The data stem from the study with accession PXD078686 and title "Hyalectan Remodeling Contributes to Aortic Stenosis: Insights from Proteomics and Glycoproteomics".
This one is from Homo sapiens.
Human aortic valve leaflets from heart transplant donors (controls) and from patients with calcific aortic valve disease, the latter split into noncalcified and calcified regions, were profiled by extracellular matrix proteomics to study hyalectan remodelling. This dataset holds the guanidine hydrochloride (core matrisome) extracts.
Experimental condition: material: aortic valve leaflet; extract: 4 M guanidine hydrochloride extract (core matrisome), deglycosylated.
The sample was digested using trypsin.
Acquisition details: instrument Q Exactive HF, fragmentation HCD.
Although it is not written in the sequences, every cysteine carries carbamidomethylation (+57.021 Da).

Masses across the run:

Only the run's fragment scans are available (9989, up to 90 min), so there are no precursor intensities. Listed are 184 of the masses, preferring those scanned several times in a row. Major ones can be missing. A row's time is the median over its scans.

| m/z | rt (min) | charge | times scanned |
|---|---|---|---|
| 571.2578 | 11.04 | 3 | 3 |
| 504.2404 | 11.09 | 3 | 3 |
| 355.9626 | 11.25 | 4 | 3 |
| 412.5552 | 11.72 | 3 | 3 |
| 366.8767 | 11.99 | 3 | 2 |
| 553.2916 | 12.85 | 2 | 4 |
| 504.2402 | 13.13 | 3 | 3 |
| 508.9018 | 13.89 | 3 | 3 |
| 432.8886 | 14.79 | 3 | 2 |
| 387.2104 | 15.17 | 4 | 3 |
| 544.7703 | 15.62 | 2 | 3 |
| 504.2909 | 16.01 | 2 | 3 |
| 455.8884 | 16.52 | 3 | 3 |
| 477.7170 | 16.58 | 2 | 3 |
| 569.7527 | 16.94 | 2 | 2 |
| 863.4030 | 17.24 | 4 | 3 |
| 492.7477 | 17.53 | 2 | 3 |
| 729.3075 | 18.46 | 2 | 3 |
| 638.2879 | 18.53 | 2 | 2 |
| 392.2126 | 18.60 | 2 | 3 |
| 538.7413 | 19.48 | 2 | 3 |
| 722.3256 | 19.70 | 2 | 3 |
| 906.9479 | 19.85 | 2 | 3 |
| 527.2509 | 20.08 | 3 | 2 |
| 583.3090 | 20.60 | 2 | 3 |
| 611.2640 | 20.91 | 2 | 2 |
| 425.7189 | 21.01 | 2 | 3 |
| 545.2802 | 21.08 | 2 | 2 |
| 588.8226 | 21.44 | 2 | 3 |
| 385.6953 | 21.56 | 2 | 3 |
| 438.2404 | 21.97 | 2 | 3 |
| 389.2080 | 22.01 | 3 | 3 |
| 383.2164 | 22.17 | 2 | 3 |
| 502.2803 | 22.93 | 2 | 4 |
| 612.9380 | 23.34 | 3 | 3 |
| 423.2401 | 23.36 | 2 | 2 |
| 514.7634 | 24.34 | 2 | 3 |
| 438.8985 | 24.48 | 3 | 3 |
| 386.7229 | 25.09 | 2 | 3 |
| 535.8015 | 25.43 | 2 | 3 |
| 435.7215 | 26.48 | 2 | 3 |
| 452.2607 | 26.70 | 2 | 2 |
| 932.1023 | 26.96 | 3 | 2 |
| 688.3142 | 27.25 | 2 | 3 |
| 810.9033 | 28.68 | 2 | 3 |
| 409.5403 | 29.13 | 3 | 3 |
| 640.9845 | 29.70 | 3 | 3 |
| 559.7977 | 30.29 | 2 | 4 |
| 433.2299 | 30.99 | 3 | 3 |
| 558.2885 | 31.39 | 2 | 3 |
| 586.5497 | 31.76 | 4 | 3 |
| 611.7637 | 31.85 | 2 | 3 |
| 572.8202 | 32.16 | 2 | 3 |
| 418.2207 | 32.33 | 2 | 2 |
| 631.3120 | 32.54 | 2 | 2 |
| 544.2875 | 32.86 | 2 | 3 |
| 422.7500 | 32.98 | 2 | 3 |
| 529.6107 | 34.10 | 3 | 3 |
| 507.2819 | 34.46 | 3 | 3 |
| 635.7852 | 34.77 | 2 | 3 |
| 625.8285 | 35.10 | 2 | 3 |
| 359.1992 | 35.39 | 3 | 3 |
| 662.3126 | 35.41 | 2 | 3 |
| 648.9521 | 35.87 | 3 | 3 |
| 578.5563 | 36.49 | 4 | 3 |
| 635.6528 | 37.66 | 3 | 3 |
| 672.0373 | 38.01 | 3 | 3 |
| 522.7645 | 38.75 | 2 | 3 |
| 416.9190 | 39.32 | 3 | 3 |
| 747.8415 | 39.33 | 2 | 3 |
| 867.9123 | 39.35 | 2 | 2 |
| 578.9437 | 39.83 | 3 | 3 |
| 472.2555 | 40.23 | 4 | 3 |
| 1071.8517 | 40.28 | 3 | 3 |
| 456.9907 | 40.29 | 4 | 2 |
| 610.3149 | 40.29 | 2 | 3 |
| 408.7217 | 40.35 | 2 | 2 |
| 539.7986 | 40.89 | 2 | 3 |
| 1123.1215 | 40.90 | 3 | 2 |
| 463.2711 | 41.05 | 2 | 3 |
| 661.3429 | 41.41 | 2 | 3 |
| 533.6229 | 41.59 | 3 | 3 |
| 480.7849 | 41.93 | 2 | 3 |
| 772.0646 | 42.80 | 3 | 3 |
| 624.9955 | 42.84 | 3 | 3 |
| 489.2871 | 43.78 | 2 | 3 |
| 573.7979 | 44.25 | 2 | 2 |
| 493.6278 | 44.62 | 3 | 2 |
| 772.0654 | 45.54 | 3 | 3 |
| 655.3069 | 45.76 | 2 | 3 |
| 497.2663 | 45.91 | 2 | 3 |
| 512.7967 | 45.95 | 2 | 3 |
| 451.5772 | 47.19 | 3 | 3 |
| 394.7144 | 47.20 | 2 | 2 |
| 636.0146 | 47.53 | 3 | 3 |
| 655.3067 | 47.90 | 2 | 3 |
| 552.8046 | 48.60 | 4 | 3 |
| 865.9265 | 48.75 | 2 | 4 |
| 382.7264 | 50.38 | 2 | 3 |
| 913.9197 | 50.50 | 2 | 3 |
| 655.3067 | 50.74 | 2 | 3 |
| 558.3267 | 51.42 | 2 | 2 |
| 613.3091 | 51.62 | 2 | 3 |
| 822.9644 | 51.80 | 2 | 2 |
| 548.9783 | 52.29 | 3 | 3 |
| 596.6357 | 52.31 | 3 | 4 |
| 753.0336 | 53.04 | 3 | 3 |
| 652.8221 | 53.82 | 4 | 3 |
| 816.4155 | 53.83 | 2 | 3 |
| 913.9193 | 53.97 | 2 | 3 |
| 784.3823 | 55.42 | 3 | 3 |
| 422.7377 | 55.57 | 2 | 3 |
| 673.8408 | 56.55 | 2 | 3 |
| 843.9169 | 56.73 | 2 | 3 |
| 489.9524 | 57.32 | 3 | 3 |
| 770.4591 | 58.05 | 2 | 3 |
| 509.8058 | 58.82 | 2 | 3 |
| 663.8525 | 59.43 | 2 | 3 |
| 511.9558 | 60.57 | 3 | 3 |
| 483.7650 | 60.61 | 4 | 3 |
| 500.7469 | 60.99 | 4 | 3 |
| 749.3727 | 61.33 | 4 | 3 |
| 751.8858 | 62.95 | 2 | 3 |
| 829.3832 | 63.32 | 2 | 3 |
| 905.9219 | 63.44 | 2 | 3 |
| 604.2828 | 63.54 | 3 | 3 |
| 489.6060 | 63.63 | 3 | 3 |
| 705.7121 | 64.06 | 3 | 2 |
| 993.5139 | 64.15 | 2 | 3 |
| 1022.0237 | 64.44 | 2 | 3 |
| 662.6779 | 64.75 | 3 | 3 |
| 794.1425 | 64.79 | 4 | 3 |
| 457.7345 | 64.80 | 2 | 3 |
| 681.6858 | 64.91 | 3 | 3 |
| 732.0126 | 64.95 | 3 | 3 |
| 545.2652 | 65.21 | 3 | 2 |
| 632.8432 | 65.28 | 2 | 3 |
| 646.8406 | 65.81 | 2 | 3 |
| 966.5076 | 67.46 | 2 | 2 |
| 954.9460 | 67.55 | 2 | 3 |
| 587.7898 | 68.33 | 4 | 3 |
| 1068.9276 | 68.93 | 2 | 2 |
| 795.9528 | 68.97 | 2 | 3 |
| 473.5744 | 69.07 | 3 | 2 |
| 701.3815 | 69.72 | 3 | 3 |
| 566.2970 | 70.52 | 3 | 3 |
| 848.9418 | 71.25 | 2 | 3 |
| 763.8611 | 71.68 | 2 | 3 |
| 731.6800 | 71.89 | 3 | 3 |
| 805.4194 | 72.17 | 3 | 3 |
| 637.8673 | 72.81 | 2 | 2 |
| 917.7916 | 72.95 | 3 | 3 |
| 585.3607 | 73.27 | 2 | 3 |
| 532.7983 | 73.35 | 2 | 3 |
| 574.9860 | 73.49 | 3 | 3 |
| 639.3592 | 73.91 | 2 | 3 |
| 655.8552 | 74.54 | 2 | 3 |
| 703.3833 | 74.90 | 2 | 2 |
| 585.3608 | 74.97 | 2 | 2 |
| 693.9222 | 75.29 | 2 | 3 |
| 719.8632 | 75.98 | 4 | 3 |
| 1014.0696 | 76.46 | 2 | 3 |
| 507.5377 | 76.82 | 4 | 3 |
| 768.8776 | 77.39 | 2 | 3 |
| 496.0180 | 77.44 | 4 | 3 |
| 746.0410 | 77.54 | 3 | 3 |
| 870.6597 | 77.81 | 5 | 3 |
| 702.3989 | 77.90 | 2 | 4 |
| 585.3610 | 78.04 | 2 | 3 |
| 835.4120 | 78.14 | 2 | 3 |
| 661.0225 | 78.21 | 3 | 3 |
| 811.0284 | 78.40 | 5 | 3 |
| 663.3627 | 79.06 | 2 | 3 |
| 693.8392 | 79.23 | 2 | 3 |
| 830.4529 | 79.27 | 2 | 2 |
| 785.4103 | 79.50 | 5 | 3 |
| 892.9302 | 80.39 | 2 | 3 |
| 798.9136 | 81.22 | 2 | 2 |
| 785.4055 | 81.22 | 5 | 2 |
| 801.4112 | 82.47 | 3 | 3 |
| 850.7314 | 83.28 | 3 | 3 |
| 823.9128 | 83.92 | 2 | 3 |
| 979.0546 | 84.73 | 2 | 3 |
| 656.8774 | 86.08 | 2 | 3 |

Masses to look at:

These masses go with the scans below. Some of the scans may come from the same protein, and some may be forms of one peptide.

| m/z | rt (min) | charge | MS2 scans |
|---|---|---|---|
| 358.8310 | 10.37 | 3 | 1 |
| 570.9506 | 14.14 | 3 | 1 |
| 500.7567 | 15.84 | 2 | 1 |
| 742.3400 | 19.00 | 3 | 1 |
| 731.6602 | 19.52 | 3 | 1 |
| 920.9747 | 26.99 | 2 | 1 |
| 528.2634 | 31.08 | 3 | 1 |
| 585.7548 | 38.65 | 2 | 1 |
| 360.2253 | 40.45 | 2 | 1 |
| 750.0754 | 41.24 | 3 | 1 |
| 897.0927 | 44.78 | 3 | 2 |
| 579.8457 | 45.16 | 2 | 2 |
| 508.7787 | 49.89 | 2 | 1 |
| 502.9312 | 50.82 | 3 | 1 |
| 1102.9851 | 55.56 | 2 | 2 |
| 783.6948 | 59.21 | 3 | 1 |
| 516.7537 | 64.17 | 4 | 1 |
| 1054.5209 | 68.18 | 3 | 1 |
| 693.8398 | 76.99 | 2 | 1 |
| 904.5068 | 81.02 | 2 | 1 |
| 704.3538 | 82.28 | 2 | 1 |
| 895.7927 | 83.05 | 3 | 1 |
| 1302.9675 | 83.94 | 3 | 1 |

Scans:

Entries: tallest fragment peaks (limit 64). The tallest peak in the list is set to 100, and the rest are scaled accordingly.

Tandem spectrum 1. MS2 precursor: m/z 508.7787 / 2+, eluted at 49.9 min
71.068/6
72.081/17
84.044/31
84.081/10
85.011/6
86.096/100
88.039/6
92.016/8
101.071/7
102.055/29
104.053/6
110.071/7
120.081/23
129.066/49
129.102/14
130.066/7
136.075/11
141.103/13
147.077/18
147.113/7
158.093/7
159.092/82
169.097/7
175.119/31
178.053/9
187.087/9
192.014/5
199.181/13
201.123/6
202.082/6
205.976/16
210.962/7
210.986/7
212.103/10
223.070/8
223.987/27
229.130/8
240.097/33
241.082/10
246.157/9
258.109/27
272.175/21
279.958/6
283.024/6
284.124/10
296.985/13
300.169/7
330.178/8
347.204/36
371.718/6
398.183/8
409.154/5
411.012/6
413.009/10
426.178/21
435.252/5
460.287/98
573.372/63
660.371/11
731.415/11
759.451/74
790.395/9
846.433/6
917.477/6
Suggested sequence: EQWILTAR
Confidence: 0.99
Competing matches: none
Protein: Hepatocyte growth factor-like protein (MST1, P26927) (or a close relative)
Interpreted peaks:
84.044	immonium E-H2O
86.096	immonium L/I
101.071	immonium Q
102.055	a1
158.093	y1-NH3
159.092	immonium W
175.119	y1
229.130	y2-NH3
240.097	b2-H2O
241.082	b2-NH3
246.157	y2
258.109	b2
272.175	internal WI-CO
300.169	internal WI
330.178	y3-NH3
347.204	y3
371.718	y6-NH3^2
426.178	b3-H2O
435.252	y7-H2O^2
460.287	y4
573.372	y5
759.451	y6

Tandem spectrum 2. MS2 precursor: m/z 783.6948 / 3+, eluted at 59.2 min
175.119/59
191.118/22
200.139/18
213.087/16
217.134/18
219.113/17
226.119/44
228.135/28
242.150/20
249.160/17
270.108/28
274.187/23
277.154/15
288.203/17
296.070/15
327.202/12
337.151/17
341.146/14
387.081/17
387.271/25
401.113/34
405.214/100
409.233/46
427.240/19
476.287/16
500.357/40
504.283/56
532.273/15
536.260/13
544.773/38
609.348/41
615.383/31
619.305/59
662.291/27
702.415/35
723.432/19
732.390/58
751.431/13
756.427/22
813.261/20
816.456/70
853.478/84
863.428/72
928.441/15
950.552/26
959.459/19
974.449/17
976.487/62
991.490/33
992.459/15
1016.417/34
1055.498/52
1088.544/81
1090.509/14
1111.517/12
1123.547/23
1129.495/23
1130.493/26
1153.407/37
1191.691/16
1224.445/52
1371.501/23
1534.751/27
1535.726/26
Suggested sequence: AFAGTGTEEGAGPDPQMLSEEVR
Confidence: 0.90
Competing matches: none
Protein: Apolipoprotein A-V (APOA5, Q6Q788)
Interpreted peaks:
175.119	y1
191.118	a2
219.113	b2
226.119	internal AGP
270.108	internal GPD
274.187	y2
341.146	internal DPQ
532.273	y4
536.260	y9-NH3^2
544.773	y9^2
619.305	y5
732.390	y6
863.428	y7
991.490	y8
1088.544	y9

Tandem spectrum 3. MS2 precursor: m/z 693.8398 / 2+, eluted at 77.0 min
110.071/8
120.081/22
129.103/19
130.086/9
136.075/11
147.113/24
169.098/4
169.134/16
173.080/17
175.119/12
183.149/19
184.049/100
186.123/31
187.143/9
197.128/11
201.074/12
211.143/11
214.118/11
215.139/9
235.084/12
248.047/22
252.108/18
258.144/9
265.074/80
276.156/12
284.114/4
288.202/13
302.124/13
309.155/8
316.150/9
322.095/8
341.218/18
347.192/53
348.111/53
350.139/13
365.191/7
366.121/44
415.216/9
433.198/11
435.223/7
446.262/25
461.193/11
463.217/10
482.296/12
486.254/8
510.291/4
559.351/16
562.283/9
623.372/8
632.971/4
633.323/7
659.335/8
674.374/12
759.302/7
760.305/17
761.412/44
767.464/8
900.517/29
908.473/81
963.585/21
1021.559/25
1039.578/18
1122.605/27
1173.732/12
Suggested sequence: no confident match

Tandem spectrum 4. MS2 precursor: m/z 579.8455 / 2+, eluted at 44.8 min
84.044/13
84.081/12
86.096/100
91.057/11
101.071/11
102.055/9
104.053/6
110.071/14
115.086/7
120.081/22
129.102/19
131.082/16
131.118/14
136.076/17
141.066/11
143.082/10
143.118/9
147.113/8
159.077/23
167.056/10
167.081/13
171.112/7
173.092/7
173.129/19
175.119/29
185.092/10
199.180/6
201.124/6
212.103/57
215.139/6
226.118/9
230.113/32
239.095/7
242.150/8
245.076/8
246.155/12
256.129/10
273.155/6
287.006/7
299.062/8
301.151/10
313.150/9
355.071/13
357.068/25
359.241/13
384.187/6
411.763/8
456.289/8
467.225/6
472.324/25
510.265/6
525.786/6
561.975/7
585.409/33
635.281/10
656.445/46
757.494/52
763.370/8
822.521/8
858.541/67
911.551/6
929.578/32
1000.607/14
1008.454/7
Suggested sequence: ASAATTAILIAR
Confidence: 0.99
Competing matches: none
Protein: Glia-derived nexin (SERPINE2, P07093)
Interpreted peaks:
86.096	immonium L/I
115.086	internal AA-CO
131.082	a2
141.066	b2-H2O
143.082	internal AA
159.077	b2
173.092	internal AT
175.119	y1
212.103	b3-H2O
230.113	b3
246.155	y2
273.155	a4
301.151	b4
359.241	y3
384.187	b5-H2O
456.289	y9-H2O^2
472.324	y4
585.409	y5
656.445	y6
757.494	y7
858.541	y8
929.578	y9
1000.607	y10

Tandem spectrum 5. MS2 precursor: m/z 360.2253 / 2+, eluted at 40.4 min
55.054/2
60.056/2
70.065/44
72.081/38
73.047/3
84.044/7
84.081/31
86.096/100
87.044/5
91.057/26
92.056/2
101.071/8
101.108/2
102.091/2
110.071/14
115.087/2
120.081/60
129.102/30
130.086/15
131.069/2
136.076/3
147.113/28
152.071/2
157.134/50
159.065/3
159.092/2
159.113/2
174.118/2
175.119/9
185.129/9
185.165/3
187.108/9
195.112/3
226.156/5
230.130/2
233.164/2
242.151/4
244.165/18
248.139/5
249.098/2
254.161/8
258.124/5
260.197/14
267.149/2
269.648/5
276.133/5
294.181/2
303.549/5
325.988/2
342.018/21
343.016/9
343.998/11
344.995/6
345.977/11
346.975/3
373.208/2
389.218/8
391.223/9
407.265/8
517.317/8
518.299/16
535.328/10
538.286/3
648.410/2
Suggested sequence: IAAGIFK
Confidence: 0.50
Competing matches: none of these (confidence 0.50)
Protein: BRO1 domain-containing protein BROX (BROX, Q5VW32), if the peptide is right
Interpreted peaks:
84.081	immonium K-NH3
86.096	immonium L/I
101.108	immonium K
120.081	immonium F
129.102	y1-H2O
130.086	y1-NH3
147.113	y1
157.134	a2
185.129	b2
242.151	internal AGI
294.181	y2
389.218	internal AGIF
407.265	y3
518.299	y5-NH3
535.328	y5

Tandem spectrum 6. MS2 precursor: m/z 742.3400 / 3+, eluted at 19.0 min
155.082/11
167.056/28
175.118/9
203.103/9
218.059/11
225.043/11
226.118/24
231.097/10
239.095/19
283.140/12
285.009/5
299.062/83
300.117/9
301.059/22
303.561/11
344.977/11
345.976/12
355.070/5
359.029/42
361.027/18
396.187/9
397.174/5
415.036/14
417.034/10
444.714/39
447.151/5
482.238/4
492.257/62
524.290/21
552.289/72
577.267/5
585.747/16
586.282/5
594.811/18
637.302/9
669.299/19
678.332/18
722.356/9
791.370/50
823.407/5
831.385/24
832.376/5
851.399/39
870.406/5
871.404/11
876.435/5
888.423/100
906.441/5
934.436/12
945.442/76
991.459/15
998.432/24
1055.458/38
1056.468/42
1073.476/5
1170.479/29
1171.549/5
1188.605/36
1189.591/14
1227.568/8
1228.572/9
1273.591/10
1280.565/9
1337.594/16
Suggested sequence: RGPP(+15.99)GAP(+15.99)GEM(+15.99)GPQGPP(+15.99)GEP(+15.99)GFR
Confidence: 0.70
Competing matches: none of these (confidence 0.30)
Protein: Collagen alpha-2(IV) chain (COL4A2, P08572), if the peptide is right
Interpreted peaks:
155.082	internal GP
175.118	y1
226.118	internal PQ
283.140	internal GPQ
300.117	internal P(+15.99)GE
396.187	y7^2
397.174	internal PP(+15.99)GE
444.714	y8^2
447.151	internal P(+15.99)GEM(+15.99)
492.257	y4
552.289	b6
577.267	y11-NH3^2
669.299	b14^2
722.356	b8
791.370	y7
823.407	a9
851.399	b9
870.406	y8-H2O
871.404	y8-NH3
888.423	y8
934.436	b10-CH4SO
945.442	y9
991.459	b11-CH4SO
998.432	b10
1055.458	b11
1056.468	y10-NH3
1227.568	y12
1228.572	y12 isotope
1273.591	b14-CH4SO
1280.565	b13
1337.594	b14

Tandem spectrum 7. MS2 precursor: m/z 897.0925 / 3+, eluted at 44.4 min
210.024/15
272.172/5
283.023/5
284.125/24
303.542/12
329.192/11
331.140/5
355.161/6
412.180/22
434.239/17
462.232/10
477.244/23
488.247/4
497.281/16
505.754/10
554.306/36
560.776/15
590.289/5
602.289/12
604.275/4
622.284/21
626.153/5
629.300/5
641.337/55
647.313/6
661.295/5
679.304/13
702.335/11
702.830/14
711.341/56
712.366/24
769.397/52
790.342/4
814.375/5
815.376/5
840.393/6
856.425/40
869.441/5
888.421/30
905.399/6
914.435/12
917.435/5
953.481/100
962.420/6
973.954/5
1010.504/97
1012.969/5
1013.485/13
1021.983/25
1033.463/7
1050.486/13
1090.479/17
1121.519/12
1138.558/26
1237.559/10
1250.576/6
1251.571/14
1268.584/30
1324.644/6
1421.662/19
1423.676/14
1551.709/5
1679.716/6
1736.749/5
Suggested sequence: GFSGLQGPP(+15.99)GPP(+15.99)GSPGEQGPSGASGPAGPR
Confidence: 0.65
Competing matches: none of these (confidence 0.35)
Protein: Collagen alpha-1(I) chain (COL1A1, P02452), if the peptide is right
Interpreted peaks:
272.172	y2
284.125	internal PGE
329.192	y3
331.140	b4-H2O
355.161	internal PP(+15.99)GS
412.180	internal PGEQ
434.239	a5
462.232	b5
477.244	y11^2
497.281	y5
505.754	y12^2
554.306	y6
560.776	y13-H2O^2
590.289	b6
629.300	b7-H2O
641.337	y7
647.313	b7
702.335	y16-H2O^2
702.830	y16-NH3^2
711.341	y16^2
712.366	y8
769.397	y9
840.393	b9-NH3
856.425	y10
888.421	y20^2
914.435	b10
953.481	y11
1010.504	y12
1012.969	y23-H2O^2
1013.485	y23-NH3^2
1021.983	y23^2
1050.486	y24^2
1121.519	y13-NH3
1138.558	y13
1250.576	b14-H2O
1251.571	b14-NH3
1268.584	b14
1324.644	y15
1421.662	y16
1551.709	b17

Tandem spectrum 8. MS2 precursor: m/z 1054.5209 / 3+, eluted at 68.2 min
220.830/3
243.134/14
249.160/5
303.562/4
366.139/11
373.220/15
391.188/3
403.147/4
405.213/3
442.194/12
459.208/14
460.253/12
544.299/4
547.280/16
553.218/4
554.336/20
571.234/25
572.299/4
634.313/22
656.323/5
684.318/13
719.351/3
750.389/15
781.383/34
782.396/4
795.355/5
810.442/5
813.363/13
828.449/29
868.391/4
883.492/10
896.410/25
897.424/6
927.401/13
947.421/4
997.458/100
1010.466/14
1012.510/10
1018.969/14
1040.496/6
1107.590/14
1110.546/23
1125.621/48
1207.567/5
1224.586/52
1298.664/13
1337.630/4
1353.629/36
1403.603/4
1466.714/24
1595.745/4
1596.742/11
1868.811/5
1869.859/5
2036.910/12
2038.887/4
Suggested sequence: IETDIKQPTVPASGEELENITDFSSSPTR
Confidence: 0.99
Competing matches: none
Protein: Target of Nesh-SH3 (ABI3BP, Q7Z7G0)
Interpreted peaks:
243.134	b2
373.220	y3
403.147	internal SGEE
442.194	internal PASGE
459.208	b4
460.253	y4
544.299	a5
547.280	y5
571.234	internal PASGEE
572.299	b5
634.313	y6
781.383	y7
810.442	b7-H2O
828.449	b7
896.410	y8
997.458	y9
1010.466	y19-NH3^2
1018.969	y19^2
1107.590	b10-H2O
1110.546	y10
1125.621	b10
1207.567	y11-NH3
1224.586	y11
1353.629	y12
1466.714	y13
1595.745	y14

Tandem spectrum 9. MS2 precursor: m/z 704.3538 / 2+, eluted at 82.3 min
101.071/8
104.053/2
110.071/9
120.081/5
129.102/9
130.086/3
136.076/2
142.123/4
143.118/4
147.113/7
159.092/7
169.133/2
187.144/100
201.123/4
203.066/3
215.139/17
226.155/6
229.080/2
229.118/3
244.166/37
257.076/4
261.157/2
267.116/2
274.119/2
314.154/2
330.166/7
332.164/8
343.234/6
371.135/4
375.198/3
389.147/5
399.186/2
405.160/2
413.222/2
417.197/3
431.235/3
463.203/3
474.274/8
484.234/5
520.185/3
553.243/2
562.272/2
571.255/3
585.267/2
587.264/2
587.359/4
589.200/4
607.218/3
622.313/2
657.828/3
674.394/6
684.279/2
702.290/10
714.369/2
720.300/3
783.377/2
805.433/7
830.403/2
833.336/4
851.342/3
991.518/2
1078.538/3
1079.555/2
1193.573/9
Suggested sequence: TIDSWMSIMVPK
Confidence: 0.99
Competing matches: none
Protein: Glia-derived nexin (SERPINE2, P07093)
Interpreted peaks:
104.053	immonium M
129.102	y1-H2O
130.086	y1-NH3
147.113	y1
159.092	immonium W
187.144	a2
201.123	internal SI
203.066	internal DS
215.139	b2
226.155	y2-H2O
229.118	internal ID
244.166	y2
274.119	internal SW
314.154	internal MSI-H2O
330.166	b3
332.164	internal MSI
343.234	y3
371.135	internal DSW-H2O
389.147	internal DSW
399.186	b4-H2O
405.160	internal SWM
417.197	b4
431.235	internal SIMV
463.203	internal MSIM
474.274	y4
520.185	internal DSWM
585.267	b5-H2O
587.359	y5
674.394	y6
805.433	y7
991.518	y8
1078.538	y9
1193.573	y10

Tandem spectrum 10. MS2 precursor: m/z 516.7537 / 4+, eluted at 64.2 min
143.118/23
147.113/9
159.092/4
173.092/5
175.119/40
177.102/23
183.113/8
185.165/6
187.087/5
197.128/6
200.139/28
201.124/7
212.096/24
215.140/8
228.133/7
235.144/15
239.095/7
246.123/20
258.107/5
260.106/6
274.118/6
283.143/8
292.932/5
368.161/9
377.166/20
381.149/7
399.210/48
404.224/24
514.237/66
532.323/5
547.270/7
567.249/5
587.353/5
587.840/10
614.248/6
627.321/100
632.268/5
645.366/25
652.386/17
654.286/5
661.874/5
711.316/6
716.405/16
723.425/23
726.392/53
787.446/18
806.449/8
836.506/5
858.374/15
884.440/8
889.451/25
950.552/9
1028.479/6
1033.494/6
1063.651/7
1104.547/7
Suggested sequence: GSSVHQDFLGFYVLDSHR
Confidence: 0.99
Competing matches: none
Protein: Inter-alpha-trypsin inhibitor heavy chain H1 (ITIH1, P19827)
Interpreted peaks:
175.119	y1
368.161	internal GFY
381.149	internal HQD
399.210	y3
514.237	y4
547.270	y9^2
627.321	y5
726.392	y6
858.374	b8
889.451	y7
1028.479	b10
Probable second peptide in the scan: NLMQLNLAHNILR/3 at m/z 517.29, with b2 228.133, y5 652.386, y6 723.425, y7 836.506, y8 950.552

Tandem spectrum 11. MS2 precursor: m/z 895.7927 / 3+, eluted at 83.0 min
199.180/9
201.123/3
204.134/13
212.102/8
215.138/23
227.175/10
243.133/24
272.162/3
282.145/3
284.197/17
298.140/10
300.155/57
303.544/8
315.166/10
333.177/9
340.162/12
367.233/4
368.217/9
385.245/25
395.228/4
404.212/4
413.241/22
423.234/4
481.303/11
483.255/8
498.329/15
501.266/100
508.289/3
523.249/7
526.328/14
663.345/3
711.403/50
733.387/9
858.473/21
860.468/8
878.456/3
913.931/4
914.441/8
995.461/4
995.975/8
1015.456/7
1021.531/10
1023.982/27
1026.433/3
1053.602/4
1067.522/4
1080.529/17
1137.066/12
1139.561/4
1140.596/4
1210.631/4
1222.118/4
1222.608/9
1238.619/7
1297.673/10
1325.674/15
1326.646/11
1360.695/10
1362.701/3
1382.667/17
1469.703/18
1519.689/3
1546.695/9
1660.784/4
Suggested sequence: not identified

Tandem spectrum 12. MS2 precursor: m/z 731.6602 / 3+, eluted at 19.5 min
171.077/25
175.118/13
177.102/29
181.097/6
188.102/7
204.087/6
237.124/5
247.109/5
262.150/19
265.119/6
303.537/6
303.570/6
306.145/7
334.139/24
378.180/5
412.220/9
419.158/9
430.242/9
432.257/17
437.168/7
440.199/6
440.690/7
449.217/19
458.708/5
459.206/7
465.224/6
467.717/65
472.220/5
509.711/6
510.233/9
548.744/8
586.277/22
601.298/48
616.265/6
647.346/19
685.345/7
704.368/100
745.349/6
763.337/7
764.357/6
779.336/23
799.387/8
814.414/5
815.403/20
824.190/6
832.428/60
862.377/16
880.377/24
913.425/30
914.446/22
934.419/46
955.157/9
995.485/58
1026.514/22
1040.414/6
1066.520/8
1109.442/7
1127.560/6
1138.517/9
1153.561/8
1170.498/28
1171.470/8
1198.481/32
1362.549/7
Suggested sequence: ARDEGSYTCSAYQGSQAVSR
Confidence: 0.99
Competing matches: none
Protein: Papilin (PAPLN, O95428)
Interpreted peaks:
175.118	y1
262.150	y2
265.119	b5^2
432.257	y4
437.168	internal EGSY
440.690	b8^2
472.220	b4
616.265	b6
647.346	y6
704.368	y7
779.336	b7
814.414	y8-H2O
815.403	y8-NH3
832.428	y8
862.377	b8-H2O
880.377	b8
995.485	y9
1040.414	b9
1066.520	y10
1109.442	b10-H2O
1153.561	y11
1198.481	b11

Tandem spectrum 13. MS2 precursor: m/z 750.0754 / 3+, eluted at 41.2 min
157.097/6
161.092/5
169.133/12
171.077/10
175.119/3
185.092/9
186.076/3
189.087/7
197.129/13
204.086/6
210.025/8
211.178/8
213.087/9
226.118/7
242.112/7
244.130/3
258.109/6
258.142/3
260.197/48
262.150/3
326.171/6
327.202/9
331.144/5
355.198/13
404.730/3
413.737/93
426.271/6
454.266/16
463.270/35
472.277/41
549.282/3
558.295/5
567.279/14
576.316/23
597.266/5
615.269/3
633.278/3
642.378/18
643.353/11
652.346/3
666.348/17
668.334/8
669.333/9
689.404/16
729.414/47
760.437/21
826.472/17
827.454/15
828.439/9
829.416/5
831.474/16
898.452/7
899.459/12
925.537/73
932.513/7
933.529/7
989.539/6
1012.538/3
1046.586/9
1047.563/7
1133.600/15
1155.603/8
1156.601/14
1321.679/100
Suggested sequence: VFPLAPSSKSTSGGTAALGCLVK
Confidence: 0.90
Competing matches: none
Protein: Immunoglobulin gamma-1 heavy chain (P0DOX5) (or a close relative)
Interpreted peaks:
226.118	internal TAA-H2O
244.130	internal TAA
331.144	internal LGC
558.295	y12-H2O^2
576.316	y5
652.346	y14-H2O^2
689.404	y6
760.437	y7
828.439	b18-NH3^2
831.474	y8
932.513	y9
989.539	y10
1046.586	y11
1133.600	y12
1321.679	y14

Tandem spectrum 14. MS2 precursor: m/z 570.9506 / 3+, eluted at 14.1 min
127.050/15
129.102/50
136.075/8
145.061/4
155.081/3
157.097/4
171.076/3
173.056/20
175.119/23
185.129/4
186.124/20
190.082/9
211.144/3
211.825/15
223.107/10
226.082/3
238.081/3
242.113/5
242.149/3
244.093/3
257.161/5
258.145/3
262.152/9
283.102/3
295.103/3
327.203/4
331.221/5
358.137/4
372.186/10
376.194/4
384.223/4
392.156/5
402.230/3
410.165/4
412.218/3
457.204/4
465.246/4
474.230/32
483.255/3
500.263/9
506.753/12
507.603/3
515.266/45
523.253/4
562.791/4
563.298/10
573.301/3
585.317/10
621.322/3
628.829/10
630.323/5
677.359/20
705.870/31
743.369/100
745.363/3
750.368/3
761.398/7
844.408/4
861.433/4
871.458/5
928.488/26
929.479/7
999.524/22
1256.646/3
Suggested sequence: no peptide assigned

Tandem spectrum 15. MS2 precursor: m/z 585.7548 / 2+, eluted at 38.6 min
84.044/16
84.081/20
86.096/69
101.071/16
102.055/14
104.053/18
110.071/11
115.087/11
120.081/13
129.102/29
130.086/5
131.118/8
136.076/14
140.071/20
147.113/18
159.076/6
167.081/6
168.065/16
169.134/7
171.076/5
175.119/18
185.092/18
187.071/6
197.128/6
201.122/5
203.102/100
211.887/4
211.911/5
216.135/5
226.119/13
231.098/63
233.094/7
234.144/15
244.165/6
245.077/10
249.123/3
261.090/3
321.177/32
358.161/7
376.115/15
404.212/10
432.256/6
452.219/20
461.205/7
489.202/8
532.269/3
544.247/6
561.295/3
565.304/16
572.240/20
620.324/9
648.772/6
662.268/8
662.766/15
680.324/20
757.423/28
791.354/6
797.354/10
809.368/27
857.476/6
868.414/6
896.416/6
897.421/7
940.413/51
Suggested sequence: TEMEDLMSSK
Confidence: 0.99
Competing matches: none
Protein: Myosin-9 (MYH9, P35579)
Interpreted peaks:
84.044	immonium E-H2O
84.081	immonium K-NH3
86.096	immonium L/I
102.055	immonium E
104.053	immonium M
129.102	y1-H2O
130.086	y1-NH3
147.113	y1
203.102	a2
216.135	y2-H2O
231.098	b2
233.094	internal EM-CO
234.144	y2
245.077	internal ED
261.090	internal EM
321.177	y3
358.161	internal EDL
376.115	internal MED
452.219	y4
489.202	internal MEDL
565.304	y5
680.324	y6
791.354	y7-H2O
809.368	y7
940.413	y8
Probable second peptide in the scan: DRDGQPQVVPVEGSLR/3 at m/z 584.64, with y1 175.119, y4 432.256, y5 561.295, b5 572.240, y7 757.423, b7 797.354, b8 896.416

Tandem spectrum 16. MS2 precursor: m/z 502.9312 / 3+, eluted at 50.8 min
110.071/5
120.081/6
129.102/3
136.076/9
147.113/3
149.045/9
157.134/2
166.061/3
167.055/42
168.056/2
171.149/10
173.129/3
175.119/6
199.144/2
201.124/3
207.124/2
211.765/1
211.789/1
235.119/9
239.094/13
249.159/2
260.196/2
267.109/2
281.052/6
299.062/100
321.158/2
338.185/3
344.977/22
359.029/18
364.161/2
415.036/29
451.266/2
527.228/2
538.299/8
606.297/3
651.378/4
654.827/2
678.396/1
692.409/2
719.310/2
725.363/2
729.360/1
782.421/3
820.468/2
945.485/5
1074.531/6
Suggested sequence: VVPHEYMLSIYR
Confidence: 0.99
Competing matches: none
Protein: Growth/differentiation factor 6 (GDF6, Q6KF10)
Interpreted peaks:
110.071	immonium H
136.076	immonium Y
171.149	a2
175.119	y1
199.144	b2
321.158	y2-NH3
338.185	y2
451.266	y3
538.299	y4
606.297	y9^2
651.378	y5
654.827	y10^2
725.363	b6
782.421	y6
945.485	y7
1074.531	y8

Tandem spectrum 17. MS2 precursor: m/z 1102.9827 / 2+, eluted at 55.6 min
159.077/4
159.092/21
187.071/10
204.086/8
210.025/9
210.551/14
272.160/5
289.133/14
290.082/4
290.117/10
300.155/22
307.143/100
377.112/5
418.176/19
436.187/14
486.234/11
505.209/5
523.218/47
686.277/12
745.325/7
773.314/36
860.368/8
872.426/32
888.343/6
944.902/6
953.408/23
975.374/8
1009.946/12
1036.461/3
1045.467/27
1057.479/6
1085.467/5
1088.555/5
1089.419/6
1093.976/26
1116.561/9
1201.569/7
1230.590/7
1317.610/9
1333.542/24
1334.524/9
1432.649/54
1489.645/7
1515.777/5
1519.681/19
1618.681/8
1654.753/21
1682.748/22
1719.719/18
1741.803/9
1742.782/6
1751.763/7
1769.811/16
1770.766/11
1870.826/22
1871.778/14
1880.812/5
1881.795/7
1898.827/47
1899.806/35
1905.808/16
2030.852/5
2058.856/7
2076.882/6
Suggested sequence: DAIWTERPFNSDSYSECK
Confidence: 0.99
Competing matches: none
Protein: Target of Nesh-SH3 (ABI3BP, Q7Z7G0)
Interpreted peaks:
159.077	a2
159.092	immonium W
187.071	b2
272.160	a3
289.133	y2-H2O
290.082	internal EC
290.117	y2-NH3
300.155	b3
307.143	y2
377.112	internal SEC
418.176	y3-H2O
436.187	y3
486.234	b4
505.209	y4-H2O
523.218	y4
686.277	y5
745.325	y12^2
773.314	y6
860.368	y14^2
872.426	b7
888.343	y7
944.902	y15-NH3^2
953.408	y15^2
975.374	y8
1009.946	y16^2
1036.461	y17-H2O^2
1045.467	y17^2
1089.419	y9
1093.976	parent-H2O^2
1230.590	b10
1317.610	b11
1333.542	y11
1432.649	b12
1489.645	y12
1519.681	b13
1618.681	y13
1654.753	a14
1682.748	b14
1719.719	y14
1751.763	b15-H2O
1870.826	a16
1880.812	b16-H2O
1881.795	b16-NH3
1898.827	b16
1905.808	y15
2030.852	a17
2058.856	b17

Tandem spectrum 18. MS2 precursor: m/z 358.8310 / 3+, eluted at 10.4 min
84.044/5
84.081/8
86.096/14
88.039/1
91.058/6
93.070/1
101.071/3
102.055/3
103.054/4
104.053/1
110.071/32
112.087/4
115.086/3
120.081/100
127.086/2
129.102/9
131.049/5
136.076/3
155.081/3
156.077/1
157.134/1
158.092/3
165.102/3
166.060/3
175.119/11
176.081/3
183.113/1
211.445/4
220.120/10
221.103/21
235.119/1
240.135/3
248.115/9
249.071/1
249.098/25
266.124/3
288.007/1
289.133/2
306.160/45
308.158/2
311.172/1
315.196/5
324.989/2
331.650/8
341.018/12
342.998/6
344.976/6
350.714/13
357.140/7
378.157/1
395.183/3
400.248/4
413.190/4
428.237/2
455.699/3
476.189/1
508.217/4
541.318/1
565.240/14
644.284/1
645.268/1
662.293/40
Suggested sequence: FQHPGSDMR
Confidence: 0.99
Competing matches: none
Protein: Caveolae-associated protein 2 (CAVIN2, O95810)
Interpreted peaks:
84.044	immonium Q-NH3
88.039	immonium D
101.071	immonium Q
104.053	immonium M
110.071	immonium H
112.087	immonium R-NH3
120.081	immonium F
127.086	internal PG-CO
155.081	internal PG
158.092	y1-NH3
175.119	y1
235.119	internal HP
266.124	internal QH
289.133	y2-NH3
306.160	y2
331.650	y6^2
357.140	internal PGSD
395.183	b3-H2O
413.190	b3
455.699	y8-NH3^2
508.217	y4
565.240	y5
644.284	y6-H2O
645.268	y6-NH3
662.293	y6

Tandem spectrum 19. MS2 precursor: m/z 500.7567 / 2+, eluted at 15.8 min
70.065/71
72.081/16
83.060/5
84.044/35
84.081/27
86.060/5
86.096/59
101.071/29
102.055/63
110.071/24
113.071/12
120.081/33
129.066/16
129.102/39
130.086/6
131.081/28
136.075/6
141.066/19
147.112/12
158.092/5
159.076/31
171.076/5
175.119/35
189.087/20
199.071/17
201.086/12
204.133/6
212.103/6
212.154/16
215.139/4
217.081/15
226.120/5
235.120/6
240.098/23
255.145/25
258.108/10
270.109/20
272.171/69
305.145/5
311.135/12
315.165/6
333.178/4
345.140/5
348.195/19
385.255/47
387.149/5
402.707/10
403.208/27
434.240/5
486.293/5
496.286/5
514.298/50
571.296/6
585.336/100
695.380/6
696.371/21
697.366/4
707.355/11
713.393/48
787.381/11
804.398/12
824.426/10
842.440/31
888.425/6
Suggested sequence: ASEQAELPR
Confidence: 0.99
Competing matches: none
Protein: Out at first protein homolog (OAF, Q86UD1)
Interpreted peaks:
70.065	immonium P
84.044	immonium E-H2O
86.096	immonium L/I
101.071	immonium Q
102.055	immonium E
131.081	a2
141.066	b2-H2O
158.092	y1-NH3
159.076	b2
175.119	y1
189.087	internal SE-CO
199.071	internal SE-H2O
201.086	internal AE
217.081	internal SE
240.098	internal EQ-H2O
255.145	y2-NH3
258.108	internal EQ
270.109	b3-H2O
272.171	y2
345.140	internal SEQ
348.195	y6-H2O^2
385.255	y3
496.286	y4-H2O
514.298	y4
585.336	y5
695.380	y6-H2O
696.371	y6-NH3
713.393	y6
824.426	y7-H2O
842.440	y7

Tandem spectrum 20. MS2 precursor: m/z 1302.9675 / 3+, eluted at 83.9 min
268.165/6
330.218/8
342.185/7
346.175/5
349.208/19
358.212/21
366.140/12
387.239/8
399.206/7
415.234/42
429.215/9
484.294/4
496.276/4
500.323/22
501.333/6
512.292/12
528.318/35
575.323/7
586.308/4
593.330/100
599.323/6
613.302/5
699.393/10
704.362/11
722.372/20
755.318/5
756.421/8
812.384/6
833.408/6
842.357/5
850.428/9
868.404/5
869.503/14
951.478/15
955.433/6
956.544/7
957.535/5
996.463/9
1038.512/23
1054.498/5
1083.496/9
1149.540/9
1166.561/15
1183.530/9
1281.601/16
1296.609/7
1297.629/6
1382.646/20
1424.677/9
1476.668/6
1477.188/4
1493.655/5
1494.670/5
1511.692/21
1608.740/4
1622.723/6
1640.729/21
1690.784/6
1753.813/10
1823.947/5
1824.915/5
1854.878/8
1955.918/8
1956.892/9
Suggested sequence: GIPFIPMISPSPSQEELQTTLEETDQSTQEPFTTK
Confidence: 0.99
Competing matches: none
Protein: Target of Nesh-SH3 (ABI3BP, Q7Z7G0)
Interpreted peaks:
268.165	b3
342.185	internal IPM
346.175	internal PFT
349.208	y3
358.212	internal IPF
387.239	a4
415.234	b4
429.215	internal PMIS
496.276	y4
500.323	a5
528.318	b5
575.323	y5-H2O
586.308	internal PFIPM
593.330	y5
613.302	internal PMISPS
699.393	internal PFIPMI
704.362	y6-H2O
722.372	y6
756.421	b7
833.408	y7-NH3
850.428	y7
868.404	y15-H2O^2
869.503	b8
951.478	y8
1038.512	y9
1149.540	y10-NH3
1166.561	y10
1281.601	y11
1382.646	y12
1494.670	y13-NH3
1511.692	y13
1622.723	y14-H2O
1640.729	y14
1753.813	y15
1823.947	b17
1854.878	y16
1955.918	y17

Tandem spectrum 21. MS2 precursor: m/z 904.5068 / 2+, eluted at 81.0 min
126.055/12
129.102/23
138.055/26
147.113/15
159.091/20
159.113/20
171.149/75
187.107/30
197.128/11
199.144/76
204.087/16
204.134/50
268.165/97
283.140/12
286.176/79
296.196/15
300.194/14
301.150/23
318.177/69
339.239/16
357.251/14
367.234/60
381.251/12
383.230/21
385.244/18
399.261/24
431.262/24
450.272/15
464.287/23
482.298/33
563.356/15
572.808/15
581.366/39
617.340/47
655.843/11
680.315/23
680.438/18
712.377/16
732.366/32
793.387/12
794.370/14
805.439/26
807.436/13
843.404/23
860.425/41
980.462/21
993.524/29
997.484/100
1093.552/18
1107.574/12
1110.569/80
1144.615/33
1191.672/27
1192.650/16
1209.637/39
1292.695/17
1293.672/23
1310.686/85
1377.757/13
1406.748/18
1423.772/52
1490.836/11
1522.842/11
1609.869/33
Suggested sequence: VVSVLTVLHQDWLNGK
Confidence: 0.99
Competing matches: none
Protein: Immunoglobulin gamma-1 heavy chain (P0DOX5) (or a close relative)
Interpreted peaks:
129.102	y1-H2O
147.113	y1
159.091	immonium W
171.149	a2
187.107	y2-NH3
199.144	b2
204.134	y2
268.165	b3-H2O
286.176	b3
300.194	internal SVL
301.150	y3-NH3
318.177	y3
357.251	a4
367.234	b4-H2O
385.244	b4
399.261	internal VSVL
431.262	y4
581.366	b6-H2O
617.340	y5
655.843	y11^2
680.438	b7-H2O
732.366	y6
805.439	y14^2
843.404	y7-NH3
860.425	y7
980.462	y8-NH3
997.484	y8
1093.552	y9-NH3
1110.569	y9
1191.672	b11
1209.637	y10
1310.686	y11
1377.757	b12
1406.748	y12-NH3
1423.772	y12
1490.836	b13
1522.842	y13
1609.869	y14

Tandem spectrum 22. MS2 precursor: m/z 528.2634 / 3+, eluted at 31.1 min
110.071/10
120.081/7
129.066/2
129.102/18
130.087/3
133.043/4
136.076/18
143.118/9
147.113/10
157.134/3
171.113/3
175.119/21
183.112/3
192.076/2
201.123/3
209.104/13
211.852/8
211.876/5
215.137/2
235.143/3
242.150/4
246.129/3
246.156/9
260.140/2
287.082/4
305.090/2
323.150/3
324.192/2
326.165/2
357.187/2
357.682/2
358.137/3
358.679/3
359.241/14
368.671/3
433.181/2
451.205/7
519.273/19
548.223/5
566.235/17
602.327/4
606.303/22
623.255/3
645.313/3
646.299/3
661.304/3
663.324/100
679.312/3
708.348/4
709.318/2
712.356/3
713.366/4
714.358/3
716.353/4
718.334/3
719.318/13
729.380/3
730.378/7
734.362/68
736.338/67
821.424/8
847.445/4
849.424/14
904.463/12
Suggested sequence: AHNQDLGLAGSCLAR
Confidence: 0.99
Competing matches: none
Protein: Collagen alpha-2(IV) chain (COL4A2, P08572)
Interpreted peaks:
110.071	immonium H
129.066	internal AG
133.043	immonium C(cam)
143.118	internal LG-CO
171.113	internal LG
175.119	y1
209.104	b2
242.150	internal GLA
246.156	y2
260.140	y4^2
287.082	internal GSC-H2O
305.090	internal GSC
323.150	b3
358.137	internal NQD
358.679	y7-H2O^2
359.241	y3
368.671	b7^2
451.205	b4
519.273	y4
548.223	b5-H2O
566.235	b5
606.303	y5
645.313	y6-H2O
646.299	y6-NH3
661.304	b6-H2O
663.324	y6
679.312	b6
708.348	a7
716.353	y7-H2O
718.334	b7-H2O
719.318	b7-NH3
734.362	y7
736.338	b7
821.424	a8
847.445	y8
849.424	b8
904.463	y9

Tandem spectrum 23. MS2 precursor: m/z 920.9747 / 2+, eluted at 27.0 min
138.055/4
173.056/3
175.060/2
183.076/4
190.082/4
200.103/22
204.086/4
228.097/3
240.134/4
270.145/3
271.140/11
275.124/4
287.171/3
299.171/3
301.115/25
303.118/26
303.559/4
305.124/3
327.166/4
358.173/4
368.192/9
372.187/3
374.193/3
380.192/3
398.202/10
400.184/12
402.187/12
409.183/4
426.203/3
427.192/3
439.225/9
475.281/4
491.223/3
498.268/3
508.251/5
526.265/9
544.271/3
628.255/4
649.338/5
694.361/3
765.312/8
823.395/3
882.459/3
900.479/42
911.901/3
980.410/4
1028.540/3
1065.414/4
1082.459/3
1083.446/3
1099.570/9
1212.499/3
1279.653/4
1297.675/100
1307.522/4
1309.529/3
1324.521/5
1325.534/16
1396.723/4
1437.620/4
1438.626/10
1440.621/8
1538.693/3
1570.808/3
Suggested sequence: AQASSVPTAQPQAEGSLAK
Confidence: 0.99
Competing matches: none
Protein: Immunoglobulin delta heavy chain (P0DOX3) (or a close relative)
Interpreted peaks:
183.076	b2-NH3
200.103	b2
270.145	internal PTA
271.140	b3
358.173	b4
398.202	internal PTAQ
427.192	b5-H2O
475.281	y5
526.265	b6-H2O
544.271	b6
649.338	y13^2
882.459	y9-H2O
900.479	y9
1028.540	y10
1099.570	y11
1279.653	y13-H2O
1297.675	y13
1396.723	y14
1570.808	y16

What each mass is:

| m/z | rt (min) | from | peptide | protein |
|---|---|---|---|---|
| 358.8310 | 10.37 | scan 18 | FQHPGSDMR | CAVIN2 |
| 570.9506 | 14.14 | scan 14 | not assigned | - |
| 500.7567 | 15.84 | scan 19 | ASEQAELPR | OAF |
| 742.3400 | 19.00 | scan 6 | RGPP(+15.99)GAP(+15.99)GEM(+15.99)GPQGPP(+15.99)GEP(+15.99)GFR (uncertain) | COL4A2, if the peptide is right |
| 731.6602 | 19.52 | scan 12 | ARDEGSYTCSAYQGSQAVSR | PAPLN |
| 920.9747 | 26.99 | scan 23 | AQASSVPTAQPQAEGSLAK | Immunoglobulin delta heavy chain (P0DOX3) (or a close relative) |
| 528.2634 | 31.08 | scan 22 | AHNQDLGLAGSCLAR | COL4A2 |
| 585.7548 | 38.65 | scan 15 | TEMEDLMSSK | MYH9 |
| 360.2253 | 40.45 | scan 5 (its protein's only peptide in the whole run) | IAAGIFK (only a guess) | BROX, if the peptide is right (rests on one peptide) |
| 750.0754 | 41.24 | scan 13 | VFPLAPSSKSTSGGTAALGCLVK | Immunoglobulin gamma-1 heavy chain (P0DOX5) (or a close relative) |
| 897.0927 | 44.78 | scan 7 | GFSGLQGPP(+15.99)GPP(+15.99)GSPGEQGPSGASGPAGPR (uncertain) | COL1A1, if the peptide is right |
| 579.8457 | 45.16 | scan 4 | ASAATTAILIAR | SERPINE2 |
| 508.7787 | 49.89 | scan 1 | EQWILTAR | MST1 (or a close relative) |
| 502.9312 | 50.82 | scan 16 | VVPHEYMLSIYR | GDF6 |
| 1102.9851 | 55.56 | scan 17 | DAIWTERPFNSDSYSECK | ABI3BP |
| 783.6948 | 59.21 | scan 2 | AFAGTGTEEGAGPDPQMLSEEVR | APOA5 |
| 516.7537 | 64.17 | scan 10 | GSSVHQDFLGFYVLDSHR | ITIH1 |
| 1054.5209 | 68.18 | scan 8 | IETDIKQPTVPASGEELENITDFSSSPTR | ABI3BP |
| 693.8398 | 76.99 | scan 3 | not assigned | - |
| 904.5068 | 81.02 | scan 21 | VVSVLTVLHQDWLNGK | Immunoglobulin gamma-1 heavy chain (P0DOX5) (or a close relative) |
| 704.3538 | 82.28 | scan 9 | TIDSWMSIMVPK | SERPINE2 |
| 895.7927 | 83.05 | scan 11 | not assigned | - |
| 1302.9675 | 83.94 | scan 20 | GIPFIPMISPSPSQEELQTTLEETDQSTQEPFTTK | ABI3BP |

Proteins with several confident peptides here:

- Scans 4 and 9: 2 peptides of Glia-derived nexin (SERPINE2, P07093). These scans cover residues 276-287 and 354-365 of its 398 residues.
- Scans 8, 17 and 20: 3 peptides of Target of Nesh-SH3 (ABI3BP, Q7Z7G0). These scans cover residues 602-636, 753-781 and 939-956 of its 1068 residues.
- Scans 13 and 21: 2 peptides of Immunoglobulin gamma-1 heavy chain (P0DOX5). These scans cover residues 127-149 and 304-319 of its 449 residues. Each could also come from a close relative.